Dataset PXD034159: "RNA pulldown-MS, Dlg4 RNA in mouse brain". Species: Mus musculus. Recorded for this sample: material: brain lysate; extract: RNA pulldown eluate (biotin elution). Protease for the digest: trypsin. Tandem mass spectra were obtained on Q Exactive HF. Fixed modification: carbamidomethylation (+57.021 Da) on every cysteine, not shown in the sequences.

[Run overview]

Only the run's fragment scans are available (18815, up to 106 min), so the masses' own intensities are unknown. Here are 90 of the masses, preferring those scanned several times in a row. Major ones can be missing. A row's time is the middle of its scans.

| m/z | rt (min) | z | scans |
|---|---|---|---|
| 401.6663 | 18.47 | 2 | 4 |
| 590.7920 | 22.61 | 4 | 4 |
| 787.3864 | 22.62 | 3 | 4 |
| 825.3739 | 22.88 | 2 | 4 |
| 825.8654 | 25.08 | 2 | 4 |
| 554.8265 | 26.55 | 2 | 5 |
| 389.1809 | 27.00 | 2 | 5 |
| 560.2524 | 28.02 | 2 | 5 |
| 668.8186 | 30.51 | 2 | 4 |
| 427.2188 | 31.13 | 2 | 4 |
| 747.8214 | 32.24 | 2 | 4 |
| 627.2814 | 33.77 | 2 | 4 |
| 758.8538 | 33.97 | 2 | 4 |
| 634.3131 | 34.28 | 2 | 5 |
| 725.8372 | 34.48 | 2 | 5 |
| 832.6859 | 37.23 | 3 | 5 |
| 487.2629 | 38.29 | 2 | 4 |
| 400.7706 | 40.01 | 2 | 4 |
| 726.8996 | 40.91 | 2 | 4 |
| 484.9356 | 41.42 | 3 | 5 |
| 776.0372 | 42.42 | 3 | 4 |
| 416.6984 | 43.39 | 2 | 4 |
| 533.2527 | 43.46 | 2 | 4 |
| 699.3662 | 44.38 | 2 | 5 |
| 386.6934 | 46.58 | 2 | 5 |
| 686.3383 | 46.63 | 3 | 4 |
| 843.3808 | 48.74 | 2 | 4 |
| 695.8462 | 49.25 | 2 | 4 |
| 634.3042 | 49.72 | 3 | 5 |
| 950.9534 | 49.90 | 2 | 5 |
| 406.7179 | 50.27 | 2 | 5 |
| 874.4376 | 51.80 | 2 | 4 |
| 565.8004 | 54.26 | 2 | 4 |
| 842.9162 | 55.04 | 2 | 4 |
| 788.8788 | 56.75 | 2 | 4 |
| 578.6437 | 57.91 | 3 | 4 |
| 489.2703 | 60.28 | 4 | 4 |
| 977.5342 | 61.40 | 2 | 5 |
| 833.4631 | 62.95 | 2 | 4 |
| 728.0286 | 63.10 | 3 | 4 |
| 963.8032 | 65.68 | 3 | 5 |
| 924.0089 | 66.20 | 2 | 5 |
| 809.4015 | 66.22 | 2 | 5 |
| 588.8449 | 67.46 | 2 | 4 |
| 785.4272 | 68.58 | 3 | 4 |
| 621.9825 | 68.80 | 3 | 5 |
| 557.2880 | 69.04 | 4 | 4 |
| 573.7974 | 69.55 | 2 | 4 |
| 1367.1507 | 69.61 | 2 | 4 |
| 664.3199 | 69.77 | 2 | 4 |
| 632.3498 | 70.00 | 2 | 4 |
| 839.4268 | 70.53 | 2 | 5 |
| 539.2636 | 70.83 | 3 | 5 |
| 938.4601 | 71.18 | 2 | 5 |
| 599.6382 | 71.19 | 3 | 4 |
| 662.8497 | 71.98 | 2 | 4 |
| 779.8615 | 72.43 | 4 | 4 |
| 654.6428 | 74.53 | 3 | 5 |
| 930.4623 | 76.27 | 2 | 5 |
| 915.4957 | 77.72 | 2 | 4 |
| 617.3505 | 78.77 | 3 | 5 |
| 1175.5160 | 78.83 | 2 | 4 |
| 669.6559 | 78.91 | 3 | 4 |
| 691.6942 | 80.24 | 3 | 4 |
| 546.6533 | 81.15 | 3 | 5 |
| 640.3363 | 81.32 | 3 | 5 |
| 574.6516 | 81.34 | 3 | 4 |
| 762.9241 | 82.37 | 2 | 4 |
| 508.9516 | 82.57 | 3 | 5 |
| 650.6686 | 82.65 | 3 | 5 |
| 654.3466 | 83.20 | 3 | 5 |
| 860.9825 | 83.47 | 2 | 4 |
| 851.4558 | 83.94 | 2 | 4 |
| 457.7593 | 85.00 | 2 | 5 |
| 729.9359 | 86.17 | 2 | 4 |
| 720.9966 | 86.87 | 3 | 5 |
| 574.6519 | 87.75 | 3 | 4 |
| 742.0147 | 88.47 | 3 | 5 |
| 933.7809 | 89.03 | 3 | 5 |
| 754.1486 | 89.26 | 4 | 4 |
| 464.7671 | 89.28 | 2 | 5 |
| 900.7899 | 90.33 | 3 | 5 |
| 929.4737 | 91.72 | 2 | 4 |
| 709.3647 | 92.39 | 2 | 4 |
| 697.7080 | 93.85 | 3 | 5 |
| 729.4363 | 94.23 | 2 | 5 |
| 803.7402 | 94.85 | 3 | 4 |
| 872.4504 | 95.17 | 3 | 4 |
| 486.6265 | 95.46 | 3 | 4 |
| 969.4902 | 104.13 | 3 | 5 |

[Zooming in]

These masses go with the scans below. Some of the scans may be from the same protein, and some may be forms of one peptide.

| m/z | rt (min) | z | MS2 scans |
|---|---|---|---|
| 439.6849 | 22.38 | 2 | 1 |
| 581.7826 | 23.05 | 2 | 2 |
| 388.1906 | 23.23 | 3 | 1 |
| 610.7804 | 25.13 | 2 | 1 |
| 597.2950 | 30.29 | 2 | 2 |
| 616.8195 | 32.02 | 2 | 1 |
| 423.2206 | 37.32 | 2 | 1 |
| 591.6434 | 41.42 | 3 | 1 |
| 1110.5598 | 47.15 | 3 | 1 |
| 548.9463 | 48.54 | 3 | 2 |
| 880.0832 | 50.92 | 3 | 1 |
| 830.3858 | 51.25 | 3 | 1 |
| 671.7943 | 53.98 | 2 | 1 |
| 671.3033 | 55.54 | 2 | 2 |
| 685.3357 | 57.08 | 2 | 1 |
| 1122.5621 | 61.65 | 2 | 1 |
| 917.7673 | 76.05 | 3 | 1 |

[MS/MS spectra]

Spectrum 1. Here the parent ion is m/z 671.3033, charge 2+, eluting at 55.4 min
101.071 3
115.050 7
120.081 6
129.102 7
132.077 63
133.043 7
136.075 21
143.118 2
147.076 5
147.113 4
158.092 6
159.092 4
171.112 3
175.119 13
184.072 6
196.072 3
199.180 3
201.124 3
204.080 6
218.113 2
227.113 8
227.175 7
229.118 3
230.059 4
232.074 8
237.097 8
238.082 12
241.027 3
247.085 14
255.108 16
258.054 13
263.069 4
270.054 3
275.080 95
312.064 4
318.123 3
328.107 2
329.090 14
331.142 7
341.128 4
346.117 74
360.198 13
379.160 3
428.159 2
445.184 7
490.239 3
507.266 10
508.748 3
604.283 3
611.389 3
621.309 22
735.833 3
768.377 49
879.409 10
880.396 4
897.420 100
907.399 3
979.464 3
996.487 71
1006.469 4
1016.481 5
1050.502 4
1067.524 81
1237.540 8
Leading candidate: NCAVEFNFGQR
Match probability: 99%
Other contenders: n/a
Source protein: Heterogeneous nuclear ribonucleoprotein U-like protein 1 (Hnrnpul1, Q8VDM6)
Ions assigned: y1 = 175.119, y3 = 360.198, y4 = 507.266, y5 = 621.309, y6 = 768.377, y7 = 897.420, y8 = 996.487, y9 = 1067.524, b2 = 275.080, b3 = 346.117, b4 = 445.184, y1-NH3 = 158.092, y4-NH3 = 490.239, y5-NH3 = 604.283, y7-H2O = 879.409, y7-NH3 = 880.396, y8-NH3 = 979.464, y9-NH3 = 1050.502, b2-NH3 = 258.054, b3-H2O = 328.107, b3-NH3 = 329.090, b4-NH3 = 428.159, a2 = 247.085, a3 = 318.123, internal AV-CO = 143.118, internal AV = 171.112, internal VE-CO = 201.124, internal CA-CO = 204.080, internal VE = 229.118, internal CA = 232.074, internal CAV = 331.142, immonium Q = 101.071, immonium F = 120.081, immonium C(cam) = 133.043

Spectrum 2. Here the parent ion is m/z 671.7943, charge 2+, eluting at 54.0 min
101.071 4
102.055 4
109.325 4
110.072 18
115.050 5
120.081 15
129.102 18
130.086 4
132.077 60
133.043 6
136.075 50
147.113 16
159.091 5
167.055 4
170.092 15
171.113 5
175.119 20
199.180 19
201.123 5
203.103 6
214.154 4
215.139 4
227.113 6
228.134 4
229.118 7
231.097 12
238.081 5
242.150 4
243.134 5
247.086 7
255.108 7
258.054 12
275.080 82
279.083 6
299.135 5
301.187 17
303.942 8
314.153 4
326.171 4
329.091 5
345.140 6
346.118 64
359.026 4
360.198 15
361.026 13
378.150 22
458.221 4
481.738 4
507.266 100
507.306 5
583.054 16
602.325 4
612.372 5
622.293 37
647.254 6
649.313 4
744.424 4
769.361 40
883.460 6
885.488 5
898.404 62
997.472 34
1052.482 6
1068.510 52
Compared with scan 1, the neutral mass is about 0.98 Da heavier. The peaks in common include that scan's b2, b3, y1, y3 and y4. Moved by the same mass: scan 1's y5 to 622.293, y6 to 769.361, y7 to 898.404, y8 to 997.472, y9 to 1068.510.
Leading candidate: NCAVEFN[+0.9840]FGQR
Match probability: 99%
Other contenders: n/a
Source protein: Heterogeneous nuclear ribonucleoprotein U-like protein 1 (Hnrnpul1, Q8VDM6)
Ions assigned: y1 = 175.119, y3 = 360.198, y4 = 507.266, y5 = 622.293, y6 = 769.361, y7 = 898.404, y8 = 997.472, y9 = 1068.510, b2 = 275.080, b3 = 346.118, b2-NH3 = 258.054, b3-NH3 = 329.091, a2 = 247.086, internal AV = 171.113, internal VE-CO = 201.123, internal VE = 229.118, immonium Q = 101.071, immonium E = 102.055, immonium F = 120.081, immonium C(cam) = 133.043

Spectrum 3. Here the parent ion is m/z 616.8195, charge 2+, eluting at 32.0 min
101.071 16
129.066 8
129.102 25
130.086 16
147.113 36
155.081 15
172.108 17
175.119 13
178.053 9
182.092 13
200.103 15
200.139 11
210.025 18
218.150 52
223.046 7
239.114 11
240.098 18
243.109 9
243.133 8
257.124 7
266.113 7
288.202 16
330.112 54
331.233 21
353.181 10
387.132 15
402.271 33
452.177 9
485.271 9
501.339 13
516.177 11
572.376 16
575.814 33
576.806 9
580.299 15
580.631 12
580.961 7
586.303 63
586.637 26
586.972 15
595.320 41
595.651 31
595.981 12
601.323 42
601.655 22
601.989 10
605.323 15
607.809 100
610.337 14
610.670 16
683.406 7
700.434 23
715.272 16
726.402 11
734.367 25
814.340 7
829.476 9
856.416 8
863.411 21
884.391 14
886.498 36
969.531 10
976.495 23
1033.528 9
Leading candidate: QAM[+15.9949]GEQAVALAK
Match probability: 99%
Other contenders: n/a
Source protein: Propionyl-CoA carboxylase alpha chain, mitochondrial (Pcca, Q91ZA3)
Ions assigned: y1 = 147.113, y2 = 218.150, y3 = 331.233, y4 = 402.271, y5 = 501.339, y6 = 572.376, y7 = 700.434, y8 = 829.476, y9 = 886.498, y10 = 1033.528, b2 = 200.103, y1-H2O = 129.102, y1-NH3 = 130.086, y2-H2O = 200.139, y7-NH3 = 683.406, y10-CH4SO = 969.531, b2-H2O = 182.092, b3-NH3 = 330.112, b4-NH3 = 387.132, b5-NH3 = 516.177, b7-NH3 = 715.272, b8-NH3 = 814.340, b9-H2O = 884.391, a1 = 101.071, a2 = 172.108, prec-H2O++ = 607.809

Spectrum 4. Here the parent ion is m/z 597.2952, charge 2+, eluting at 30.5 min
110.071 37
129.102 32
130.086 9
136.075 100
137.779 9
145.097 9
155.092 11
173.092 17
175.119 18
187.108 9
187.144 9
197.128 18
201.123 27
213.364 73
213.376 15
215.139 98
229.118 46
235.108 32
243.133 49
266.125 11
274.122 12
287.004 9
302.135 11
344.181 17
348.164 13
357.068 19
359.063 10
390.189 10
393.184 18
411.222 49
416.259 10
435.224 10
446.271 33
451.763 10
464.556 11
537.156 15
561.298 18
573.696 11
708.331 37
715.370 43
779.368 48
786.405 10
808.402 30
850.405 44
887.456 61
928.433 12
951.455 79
Leading candidate: IETAAM[+15.9949]DGTLR
Match probability: 99%
Other contenders: n/a
Source protein: Prolow-density lipoprotein receptor-related protein 1 (Lrp1, Q91ZX7)
Ions assigned: y1 = 175.119, y4 = 446.271, y5 = 561.298, y6 = 708.331, y7 = 779.368, y7++ = 390.189, y8 = 850.405, y9 = 951.455, b2 = 243.133, b3 = 344.181, y7-CH4SO = 715.370, y8-CH4SO = 786.405, y9-CH4SO = 887.456, a2 = 215.139, internal ETA = 302.135

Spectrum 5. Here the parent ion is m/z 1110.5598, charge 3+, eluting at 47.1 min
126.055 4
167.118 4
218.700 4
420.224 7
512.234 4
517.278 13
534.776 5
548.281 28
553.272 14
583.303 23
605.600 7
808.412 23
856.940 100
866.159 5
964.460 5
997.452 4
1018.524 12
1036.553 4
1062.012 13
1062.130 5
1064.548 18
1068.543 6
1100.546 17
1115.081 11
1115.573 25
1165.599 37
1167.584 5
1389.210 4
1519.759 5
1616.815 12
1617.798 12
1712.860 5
Leading candidate: APQQQPPPQQPPPPQ[+0.9840]PPPQQPPPPPSYSPAR
Match probability: 55%
Other contenders: n/a
Source protein: Heterogeneous nuclear ribonucleoprotein U-like protein 1 (Hnrnpul1, Q8VDM6), if the peptide is right
Ions assigned: y10 = 1068.543, y10++ = 534.776, y11 = 1165.599, y11++ = 583.303, y15++ = 808.412, y16 = 1712.860, y16++ = 856.940, y21++ = 1115.573, y26++ = 1389.210, b5 = 553.272, b10 = 1100.546, b15 = 1617.798, internal QPPP = 420.224, internal PPPQQ = 548.281

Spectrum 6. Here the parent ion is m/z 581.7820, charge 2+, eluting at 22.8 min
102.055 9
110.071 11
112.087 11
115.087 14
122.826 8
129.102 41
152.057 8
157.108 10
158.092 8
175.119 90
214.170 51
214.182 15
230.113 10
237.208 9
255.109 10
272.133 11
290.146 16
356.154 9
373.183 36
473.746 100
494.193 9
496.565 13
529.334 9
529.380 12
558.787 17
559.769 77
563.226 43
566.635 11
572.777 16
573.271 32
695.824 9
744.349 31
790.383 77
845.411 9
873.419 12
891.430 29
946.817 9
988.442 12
Leading candidate: TDRPQFQN[+0.9840]R
Match probability: 98%
Other contenders: n/a
Source protein: Heterogeneous nuclear ribonucleoprotein U-like protein 1 (Hnrnpul1, Q8VDM6)
Ions assigned: y1 = 175.119, y2 = 290.146, y6 = 790.383, y7++ = 473.746, b3 = 373.183, b7 = 873.419, b8 = 988.442, y1-H2O = 157.108, y1-NH3 = 158.092, y2-H2O = 272.133, b3-NH3 = 356.154, prec-H2O++ = 572.777, prec-NH3++ = 573.271, immonium R-NH3 = 112.087

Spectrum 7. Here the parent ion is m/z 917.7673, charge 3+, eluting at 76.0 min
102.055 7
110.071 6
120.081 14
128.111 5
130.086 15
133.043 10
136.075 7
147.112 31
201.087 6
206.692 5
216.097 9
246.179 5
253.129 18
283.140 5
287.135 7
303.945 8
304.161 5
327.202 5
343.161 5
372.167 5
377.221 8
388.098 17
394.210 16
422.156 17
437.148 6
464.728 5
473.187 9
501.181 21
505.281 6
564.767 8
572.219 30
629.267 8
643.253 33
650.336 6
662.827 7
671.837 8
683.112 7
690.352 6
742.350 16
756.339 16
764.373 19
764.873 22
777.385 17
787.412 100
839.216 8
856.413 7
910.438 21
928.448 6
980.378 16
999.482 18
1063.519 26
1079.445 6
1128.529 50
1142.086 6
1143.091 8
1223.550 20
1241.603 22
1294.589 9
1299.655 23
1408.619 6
Leading candidate: no peptide assigned

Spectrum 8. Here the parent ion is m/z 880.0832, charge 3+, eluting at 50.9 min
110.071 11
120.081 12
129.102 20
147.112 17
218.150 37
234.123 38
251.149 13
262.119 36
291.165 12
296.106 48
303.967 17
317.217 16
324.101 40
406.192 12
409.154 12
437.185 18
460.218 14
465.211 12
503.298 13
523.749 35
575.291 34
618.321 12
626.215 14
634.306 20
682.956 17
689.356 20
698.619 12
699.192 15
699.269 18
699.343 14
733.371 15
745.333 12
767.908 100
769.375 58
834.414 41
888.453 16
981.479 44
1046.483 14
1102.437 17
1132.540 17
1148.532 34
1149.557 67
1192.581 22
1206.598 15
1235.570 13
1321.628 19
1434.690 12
Leading candidate: LHDEDHTVVASNNGPAFTVEVDGSK
Match probability: 99%
Other contenders: n/a
Source protein: Propionyl-CoA carboxylase alpha chain, mitochondrial (Pcca, Q91ZA3)
Ions assigned: y1 = 147.112, y3 = 291.165, y4 = 406.192, y6 = 634.306, y7 = 733.371, y8 = 834.414, y9 = 981.479, y11++ = 575.291, y12 = 1206.598, y14 = 1434.690, b2 = 251.149, b9 = 1046.483, b9++ = 523.749, b14++ = 745.333, y1-H2O = 129.102, y11-NH3 = 1132.540, b8-H2O++ = 465.211, immonium H = 110.071, immonium F = 120.081

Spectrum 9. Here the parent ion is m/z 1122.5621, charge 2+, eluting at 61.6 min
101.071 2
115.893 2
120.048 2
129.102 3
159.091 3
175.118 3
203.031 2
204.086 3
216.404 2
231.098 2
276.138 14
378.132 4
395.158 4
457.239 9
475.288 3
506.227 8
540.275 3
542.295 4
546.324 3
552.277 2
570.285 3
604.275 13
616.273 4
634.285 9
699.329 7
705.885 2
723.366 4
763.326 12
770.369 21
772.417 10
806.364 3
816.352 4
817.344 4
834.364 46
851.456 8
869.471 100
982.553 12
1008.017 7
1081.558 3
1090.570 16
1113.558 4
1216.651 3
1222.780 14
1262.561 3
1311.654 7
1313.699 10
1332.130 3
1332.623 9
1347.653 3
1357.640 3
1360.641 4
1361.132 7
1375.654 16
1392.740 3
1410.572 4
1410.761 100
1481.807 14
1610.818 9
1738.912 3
Leading candidate: TEM[+15.9949]KQEAPPSFLPPEASQLK
Match probability: 99%
Other contenders: n/a
Source protein: Heterogeneous nuclear ribonucleoprotein U-like protein 1 (Hnrnpul1, Q8VDM6)
Ions assigned: y4 = 475.288, y5 = 546.324, y7 = 772.417, y8 = 869.471, y9 = 982.553, y11 = 1216.651, y12 = 1313.699, y13 = 1410.761, y13++ = 705.885, y14 = 1481.807, y16 = 1738.912, b2 = 231.098, b3 = 378.132, b4 = 506.227, b5 = 634.285, b6 = 763.326, b7 = 834.364, b11 = 1262.561, b12 = 1375.654, y1-H2O = 129.102, y8-H2O = 851.456, y13-H2O = 1392.740, b5-CH4SO = 570.285, b5-H2O = 616.273, b6-CH4SO = 699.329, b7-CH4SO = 770.369, b7-H2O = 816.352, b7-NH3 = 817.344, b12-CH4SO = 1311.654, b12-H2O = 1357.640, a7 = 806.364, a12 = 1347.653, prec-CH4SO++ = 1090.570, prec-H2O++ = 1113.558, internal M[+15.9949]K = 276.138, internal KQEA = 457.239, internal PPSFL = 542.295, immonium Q = 101.071

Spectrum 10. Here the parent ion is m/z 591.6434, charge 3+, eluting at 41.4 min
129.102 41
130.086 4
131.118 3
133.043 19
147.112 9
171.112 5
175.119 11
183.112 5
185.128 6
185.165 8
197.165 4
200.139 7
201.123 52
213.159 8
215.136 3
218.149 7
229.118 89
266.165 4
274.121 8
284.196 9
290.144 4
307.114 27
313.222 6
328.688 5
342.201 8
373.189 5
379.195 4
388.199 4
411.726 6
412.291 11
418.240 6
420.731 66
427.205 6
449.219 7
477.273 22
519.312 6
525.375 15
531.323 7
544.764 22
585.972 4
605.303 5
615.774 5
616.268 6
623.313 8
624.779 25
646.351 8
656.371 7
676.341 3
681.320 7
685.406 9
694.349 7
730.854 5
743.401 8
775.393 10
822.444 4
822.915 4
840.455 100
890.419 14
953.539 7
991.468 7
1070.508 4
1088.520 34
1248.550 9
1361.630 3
Leading candidate: KAIVICPTDEDLKDR
Match probability: 99%
Other contenders: n/a
Source protein: Heterogeneous nuclear ribonucleoprotein U-like protein 1 (Hnrnpul1, Q8VDM6)
Ions assigned: y1 = 175.119, y2 = 290.144, y3 = 418.240, y4 = 531.323, y4++ = 266.165, y5 = 646.351, y6 = 775.393, y6++ = 388.199, y7 = 890.419, y8 = 991.468, y9 = 1088.520, y9++ = 544.764, y10 = 1248.550, y10++ = 624.779, y11 = 1361.630, y11++ = 681.320, y12++ = 730.854, y14++ = 822.915, b2 = 200.139, b3 = 313.222, b4 = 412.291, b5 = 525.375, b6 = 685.406, y6-H2O++ = 379.195, y9-H2O = 1070.508, y10-H2O++ = 615.774, y10-NH3++ = 616.268, b2-NH3 = 183.112, prec-NH3+++ = 585.972, internal AIV = 284.196, internal VIC = 373.189, immonium C(cam) = 133.043

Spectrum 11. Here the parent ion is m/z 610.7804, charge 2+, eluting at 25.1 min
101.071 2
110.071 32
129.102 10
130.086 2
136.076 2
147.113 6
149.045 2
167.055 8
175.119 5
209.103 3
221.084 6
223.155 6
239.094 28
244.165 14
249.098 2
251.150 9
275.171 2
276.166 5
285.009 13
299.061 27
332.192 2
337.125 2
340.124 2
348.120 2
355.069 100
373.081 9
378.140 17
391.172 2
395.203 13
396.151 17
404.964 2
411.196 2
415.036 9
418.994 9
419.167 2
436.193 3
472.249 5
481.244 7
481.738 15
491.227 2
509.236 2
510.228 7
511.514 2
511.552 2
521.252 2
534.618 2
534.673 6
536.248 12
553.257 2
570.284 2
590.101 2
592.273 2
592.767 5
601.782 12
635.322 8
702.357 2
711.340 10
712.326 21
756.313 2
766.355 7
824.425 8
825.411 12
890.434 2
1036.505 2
Leading candidate: EEHLTTN[+0.9840]GYR
Match probability: 99%
Other contenders: n/a
Source protein: Sortilin (Sort1, Q6PHU5)
Ions assigned: y1 = 175.119, y3 = 395.203, y4 = 510.228, y6 = 712.326, y7 = 825.411, y8++ = 481.738, b3 = 396.151, b4 = 509.236, b3-H2O = 378.140, b4-H2O = 491.227, b5-H2O = 592.273, a4 = 481.244, immonium H = 110.071, immonium Y = 136.076

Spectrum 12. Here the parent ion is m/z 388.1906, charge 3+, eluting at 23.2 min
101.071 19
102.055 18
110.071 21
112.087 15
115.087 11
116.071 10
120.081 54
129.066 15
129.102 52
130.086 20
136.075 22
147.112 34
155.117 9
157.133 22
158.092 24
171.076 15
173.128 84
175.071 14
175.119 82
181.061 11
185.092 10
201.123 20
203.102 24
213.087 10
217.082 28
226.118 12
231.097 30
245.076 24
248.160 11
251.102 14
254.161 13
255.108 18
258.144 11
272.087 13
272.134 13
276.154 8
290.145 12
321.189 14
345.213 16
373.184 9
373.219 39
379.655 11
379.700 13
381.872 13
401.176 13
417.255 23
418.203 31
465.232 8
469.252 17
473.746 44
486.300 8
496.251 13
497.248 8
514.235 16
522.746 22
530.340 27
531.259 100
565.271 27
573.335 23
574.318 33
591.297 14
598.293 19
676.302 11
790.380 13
Same neutral mass as scan 6, in a different charge state and at about the same time. The peaks in common include that scan's b3, y1, y2, y6 and y7++.
Leading candidate: TDRPQFQN[+0.9840]R
Match probability: 95%
Other contenders: n/a
Source protein: Heterogeneous nuclear ribonucleoprotein U-like protein 1 (Hnrnpul1, Q8VDM6)
Ions assigned: y1 = 175.119, y2 = 290.145, y3 = 418.203, y4 = 565.271, y6 = 790.380, y7++ = 473.746, y8++ = 531.259, b2 = 217.082, b3 = 373.184, b5 = 598.293, y1-NH3 = 158.092, y2-H2O = 272.134, y3-NH3 = 401.176, y5-NH3 = 676.302, y7-NH3++ = 465.232, y8-NH3++ = 522.746, internal DRPQ = 497.248, immonium Q = 101.071, immonium R-NH3 = 112.087, immonium F = 120.081

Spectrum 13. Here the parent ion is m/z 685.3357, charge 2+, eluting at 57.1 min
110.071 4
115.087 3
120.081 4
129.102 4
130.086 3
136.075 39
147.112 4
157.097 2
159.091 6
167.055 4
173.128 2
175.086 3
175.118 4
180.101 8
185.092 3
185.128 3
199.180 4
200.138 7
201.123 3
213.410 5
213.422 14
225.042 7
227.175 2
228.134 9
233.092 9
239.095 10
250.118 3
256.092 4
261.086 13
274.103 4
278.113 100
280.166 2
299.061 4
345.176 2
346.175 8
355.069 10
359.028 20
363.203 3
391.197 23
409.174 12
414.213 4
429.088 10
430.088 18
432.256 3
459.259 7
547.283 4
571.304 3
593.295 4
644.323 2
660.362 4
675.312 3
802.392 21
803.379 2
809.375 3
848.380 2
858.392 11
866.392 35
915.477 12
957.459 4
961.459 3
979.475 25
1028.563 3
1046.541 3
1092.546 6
Leading candidate: YNILGTN[+0.9840]AIM[+15.9949]DK
Match probability: 98%
Other contenders: n/a
Source protein: Heterogeneous nuclear ribonucleoprotein U-like protein 1 (Hnrnpul1, Q8VDM6)
Ions assigned: y1 = 147.112, y3 = 409.174, y5 = 593.295, y7 = 809.375, y8 = 866.392, y9 = 979.475, b2 = 278.113, b3 = 391.197, y1-H2O = 129.102, y1-NH3 = 130.086, y3-CH4SO = 345.176, y6-CH4SO = 644.323, y8-CH4SO = 802.392, y8-H2O = 848.380, y9-CH4SO = 915.477, y9-H2O = 961.459, y10-CH4SO = 1028.563, b2-NH3 = 261.086, a2 = 250.118, a3 = 363.203, internal AI = 185.128, internal IL-CO = 199.180, internal NI-CO = 200.138, internal IL = 227.175, internal NI = 228.134, internal GTN[+0.9840]-H2O = 256.092, internal GTN[+0.9840] = 274.103, immonium Y = 136.075

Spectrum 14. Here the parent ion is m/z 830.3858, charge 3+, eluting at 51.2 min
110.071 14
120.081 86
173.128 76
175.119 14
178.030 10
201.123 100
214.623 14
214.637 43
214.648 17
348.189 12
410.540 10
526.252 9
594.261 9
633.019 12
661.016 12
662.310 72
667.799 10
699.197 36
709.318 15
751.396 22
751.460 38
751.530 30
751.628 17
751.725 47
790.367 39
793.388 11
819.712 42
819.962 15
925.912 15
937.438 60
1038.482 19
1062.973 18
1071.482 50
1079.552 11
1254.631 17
Leading candidate: SLFPGHPHSAYEQTFQGDESVR
Match probability: 90%
Other contenders: n/a
Source protein: Prolow-density lipoprotein receptor-related protein 1 (Lrp1, Q91ZX7)
Ions assigned: y1 = 175.119, y6 = 662.310, y7 = 790.367, y8 = 937.438, y9 = 1038.482, y16++ = 925.912, y19++ = 1071.482, b2 = 201.123, b3 = 348.189, y19-NH3++ = 1062.973, a2 = 173.128, internal PGHPH = 526.252, immonium H = 110.071, immonium F = 120.081

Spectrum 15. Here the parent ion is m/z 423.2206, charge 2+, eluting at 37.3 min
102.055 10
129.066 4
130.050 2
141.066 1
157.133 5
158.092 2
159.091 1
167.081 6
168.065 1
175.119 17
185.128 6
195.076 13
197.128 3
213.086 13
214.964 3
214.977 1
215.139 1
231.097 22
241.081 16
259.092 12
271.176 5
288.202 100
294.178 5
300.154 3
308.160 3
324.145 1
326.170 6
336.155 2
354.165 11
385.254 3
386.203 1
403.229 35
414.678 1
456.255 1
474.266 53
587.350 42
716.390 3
Leading candidate: EELADLR
Match probability: 99%
Other contenders: n/a
Source protein: Leucine-rich repeat flightless-interacting protein 2 (Lrrfip2, A0A668KLE1)
Ions assigned: y1 = 175.119, y2 = 288.202, y3 = 403.229, y4 = 474.266, y5 = 587.350, y5++ = 294.178, y6 = 716.390, b2 = 259.092, y1-NH3 = 158.092, y2-NH3 = 271.176, y3-NH3 = 386.203, y4-H2O = 456.255, b2-H2O = 241.081, b3-H2O = 354.165, a1 = 102.055, a2 = 231.097, internal LA-CO = 157.133, internal LA = 185.128, internal LAD = 300.154

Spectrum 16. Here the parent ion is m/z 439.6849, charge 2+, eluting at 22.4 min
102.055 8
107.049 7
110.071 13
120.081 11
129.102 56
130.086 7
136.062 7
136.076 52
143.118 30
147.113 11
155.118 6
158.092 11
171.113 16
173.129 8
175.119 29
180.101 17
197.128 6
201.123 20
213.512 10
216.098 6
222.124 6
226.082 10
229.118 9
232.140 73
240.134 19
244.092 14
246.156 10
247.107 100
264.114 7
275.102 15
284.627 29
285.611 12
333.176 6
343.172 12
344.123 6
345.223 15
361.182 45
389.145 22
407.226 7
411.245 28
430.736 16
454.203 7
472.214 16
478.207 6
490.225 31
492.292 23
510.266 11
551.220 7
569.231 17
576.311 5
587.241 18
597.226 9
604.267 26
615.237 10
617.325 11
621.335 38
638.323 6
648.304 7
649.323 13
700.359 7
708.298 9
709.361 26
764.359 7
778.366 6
Leading candidate: [-17.0265]-QYNEEGR
Match probability: 99%
Other contenders: n/a
Source protein: Heterogeneous nuclear ribonucleoprotein U-like protein 1 (Hnrnpul1, Q8VDM6)
Ions assigned: y1 = 175.119, y2 = 232.140, y3 = 361.182, y4 = 490.225, y5 = 604.267, b2 = 275.102, b3 = 389.145, y1-NH3 = 158.092, y3-H2O = 343.172, y4-H2O = 472.214, y5-NH3 = 587.241, a2 = 247.107, internal NE-CO = 216.098, internal NE-H2O = 226.082, internal NE = 244.092, immonium E = 102.055, immonium Y = 136.076

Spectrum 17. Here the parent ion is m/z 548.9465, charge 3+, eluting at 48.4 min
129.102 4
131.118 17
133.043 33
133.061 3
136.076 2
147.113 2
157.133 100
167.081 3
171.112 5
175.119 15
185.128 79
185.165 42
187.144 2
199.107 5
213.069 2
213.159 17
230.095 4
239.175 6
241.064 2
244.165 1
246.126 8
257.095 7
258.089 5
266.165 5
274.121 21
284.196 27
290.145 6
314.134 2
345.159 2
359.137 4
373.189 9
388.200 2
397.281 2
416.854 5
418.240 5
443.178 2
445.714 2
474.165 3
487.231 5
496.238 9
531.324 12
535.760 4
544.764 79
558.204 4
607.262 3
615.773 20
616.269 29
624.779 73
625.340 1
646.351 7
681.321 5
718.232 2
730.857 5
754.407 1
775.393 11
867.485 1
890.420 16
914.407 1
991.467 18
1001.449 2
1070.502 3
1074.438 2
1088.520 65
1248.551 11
Compared with scan 10, this peptide measures about 128.09 Da lighter. Shared peaks include that scan's y7, y8, y9, y9++, y10, y10++, y11++ and y12++. Shifted by that mass: scan 10's b3 to 185.128 (b2 here), b4 to 284.196 (b3 here), b5 to 397.281 (b4 here).
Leading candidate: AIVICPTDEDLKDR
Match probability: 99%
Other contenders: n/a
Source protein: Heterogeneous nuclear ribonucleoprotein U-like protein 1 (Hnrnpul1, Q8VDM6)
Ions assigned: y1 = 175.119, y2 = 290.145, y3 = 418.240, y4 = 531.324, y4++ = 266.165, y5 = 646.351, y6 = 775.393, y6++ = 388.200, y7 = 890.420, y7++ = 445.714, y8 = 991.467, y8++ = 496.238, y9 = 1088.520, y9++ = 544.764, y10 = 1248.551, y10++ = 624.779, y11++ = 681.321, y12++ = 730.857, b2 = 185.128, b3 = 284.196, b4 = 397.281, y8-H2O++ = 487.231, y9-H2O = 1070.502, y9-H2O++ = 535.760, y10-H2O++ = 615.773, y10-NH3++ = 616.269, a2 = 157.133, internal PT-CO = 171.112, internal IV-CO = 185.165, internal PT = 199.107, internal IV = 213.159, internal CP-CO = 230.095, internal IC-CO = 246.126, internal CP = 258.089, internal IC = 274.121, internal PTD = 314.134, internal CPT = 359.137, internal VIC = 373.189, internal PTDE = 443.178, internal CPTD = 474.165, internal PTDED = 558.204, immonium C(cam) = 133.043

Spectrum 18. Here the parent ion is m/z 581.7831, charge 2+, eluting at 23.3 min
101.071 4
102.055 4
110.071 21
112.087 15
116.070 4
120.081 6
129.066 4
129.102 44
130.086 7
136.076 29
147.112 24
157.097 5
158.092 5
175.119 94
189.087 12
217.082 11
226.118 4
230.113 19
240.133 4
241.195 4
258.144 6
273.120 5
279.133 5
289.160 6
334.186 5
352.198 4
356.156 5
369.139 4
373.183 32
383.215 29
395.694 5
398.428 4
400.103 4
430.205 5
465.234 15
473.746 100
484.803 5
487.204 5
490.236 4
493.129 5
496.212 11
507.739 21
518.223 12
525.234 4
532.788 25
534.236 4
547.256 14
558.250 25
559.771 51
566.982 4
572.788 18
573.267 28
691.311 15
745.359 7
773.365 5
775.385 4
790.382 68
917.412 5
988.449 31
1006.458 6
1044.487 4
The same neutral mass as scan 12, at another charge and at about the same time. Shared peaks include that scan's b2, b3, y1, y6 and y7++.
Leading candidate: TDRPQFQN[+0.9840]R
Match probability: 85%
Other contenders: TDRPQFQ[+0.9840]NR - 15%
The fragments leave the site open.
Source protein: Heterogeneous nuclear ribonucleoprotein U-like protein 1 (Hnrnpul1, Q8VDM6)
Ions assigned (top candidate): y1 = 175.119, y6 = 790.382, y6++ = 395.694, y7++ = 473.746, b2 = 217.082, b3 = 373.183, b6 = 745.359, b8 = 988.449, y1-NH3 = 158.092, y2-NH3 = 273.120, y7-NH3++ = 465.234, y8-NH3 = 1044.487, b3-NH3 = 356.156, a2 = 189.087, prec-NH3++ = 573.267, internal PQ = 226.118, immonium Q = 101.071, immonium R-NH3 = 112.087, immonium F = 120.081

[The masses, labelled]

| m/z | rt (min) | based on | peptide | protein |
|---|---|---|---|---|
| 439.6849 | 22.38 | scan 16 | [-17.0265]-QYNEEGR | Hnrnpul1 |
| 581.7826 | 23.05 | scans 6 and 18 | TDRPQFQN[+0.9840]R | Hnrnpul1 |
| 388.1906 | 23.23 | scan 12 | TDRPQFQN[+0.9840]R | Hnrnpul1 |
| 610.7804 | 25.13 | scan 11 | EEHLTTN[+0.9840]GYR | Sort1 |
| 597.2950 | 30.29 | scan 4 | IETAAM[+15.9949]DGTLR | Lrp1 |
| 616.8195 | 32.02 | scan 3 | QAM[+15.9949]GEQAVALAK | Pcca |
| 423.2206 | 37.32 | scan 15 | EELADLR | Lrrfip2 |
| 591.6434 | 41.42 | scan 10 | KAIVICPTDEDLKDR | Hnrnpul1 |
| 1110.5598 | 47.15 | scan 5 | APQQQPPPQQPPPPQ[+0.9840]PPPQQPPPPPSYSPAR (uncertain) | Hnrnpul1, if the peptide is right |
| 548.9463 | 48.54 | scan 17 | AIVICPTDEDLKDR | Hnrnpul1 |
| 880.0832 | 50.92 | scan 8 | LHDEDHTVVASNNGPAFTVEVDGSK | Pcca |
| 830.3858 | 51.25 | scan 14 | SLFPGHPHSAYEQTFQGDESVR | Lrp1 |
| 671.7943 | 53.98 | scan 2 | NCAVEFN[+0.9840]FGQR | Hnrnpul1 |
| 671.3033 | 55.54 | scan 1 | NCAVEFNFGQR | Hnrnpul1 |
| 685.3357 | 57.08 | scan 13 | YNILGTN[+0.9840]AIM[+15.9949]DK | Hnrnpul1 |
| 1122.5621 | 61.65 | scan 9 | TEM[+15.9949]KQEAPPSFLPPEASQLK | Hnrnpul1 |
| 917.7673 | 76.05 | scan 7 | no label | - |

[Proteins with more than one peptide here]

- Scans 1, 2, 6, 9, 10, 12, 13, 16, 17 and 18: 7 peptides of Heterogeneous nuclear ribonucleoprotein U-like protein 1 (Hnrnpul1, Q8VDM6). These scans cover residues 144-172, 377-387, 451-462, 528-542 and 594-600 of its 859 residues. Scan 5 may belong here too.
- Scans 3 and 8: 2 peptides of Propionyl-CoA carboxylase alpha chain, mitochondrial (Pcca, Q91ZA3). These scans cover residues 310-321 and 561-585 of its 724 residues.
- Scans 4 and 14: 2 peptides of Prolow-density lipoprotein receptor-related protein 1 (Lrp1, Q91ZX7). These scans cover residues 3881-3902 and 4027-4037 of its 4545 residues.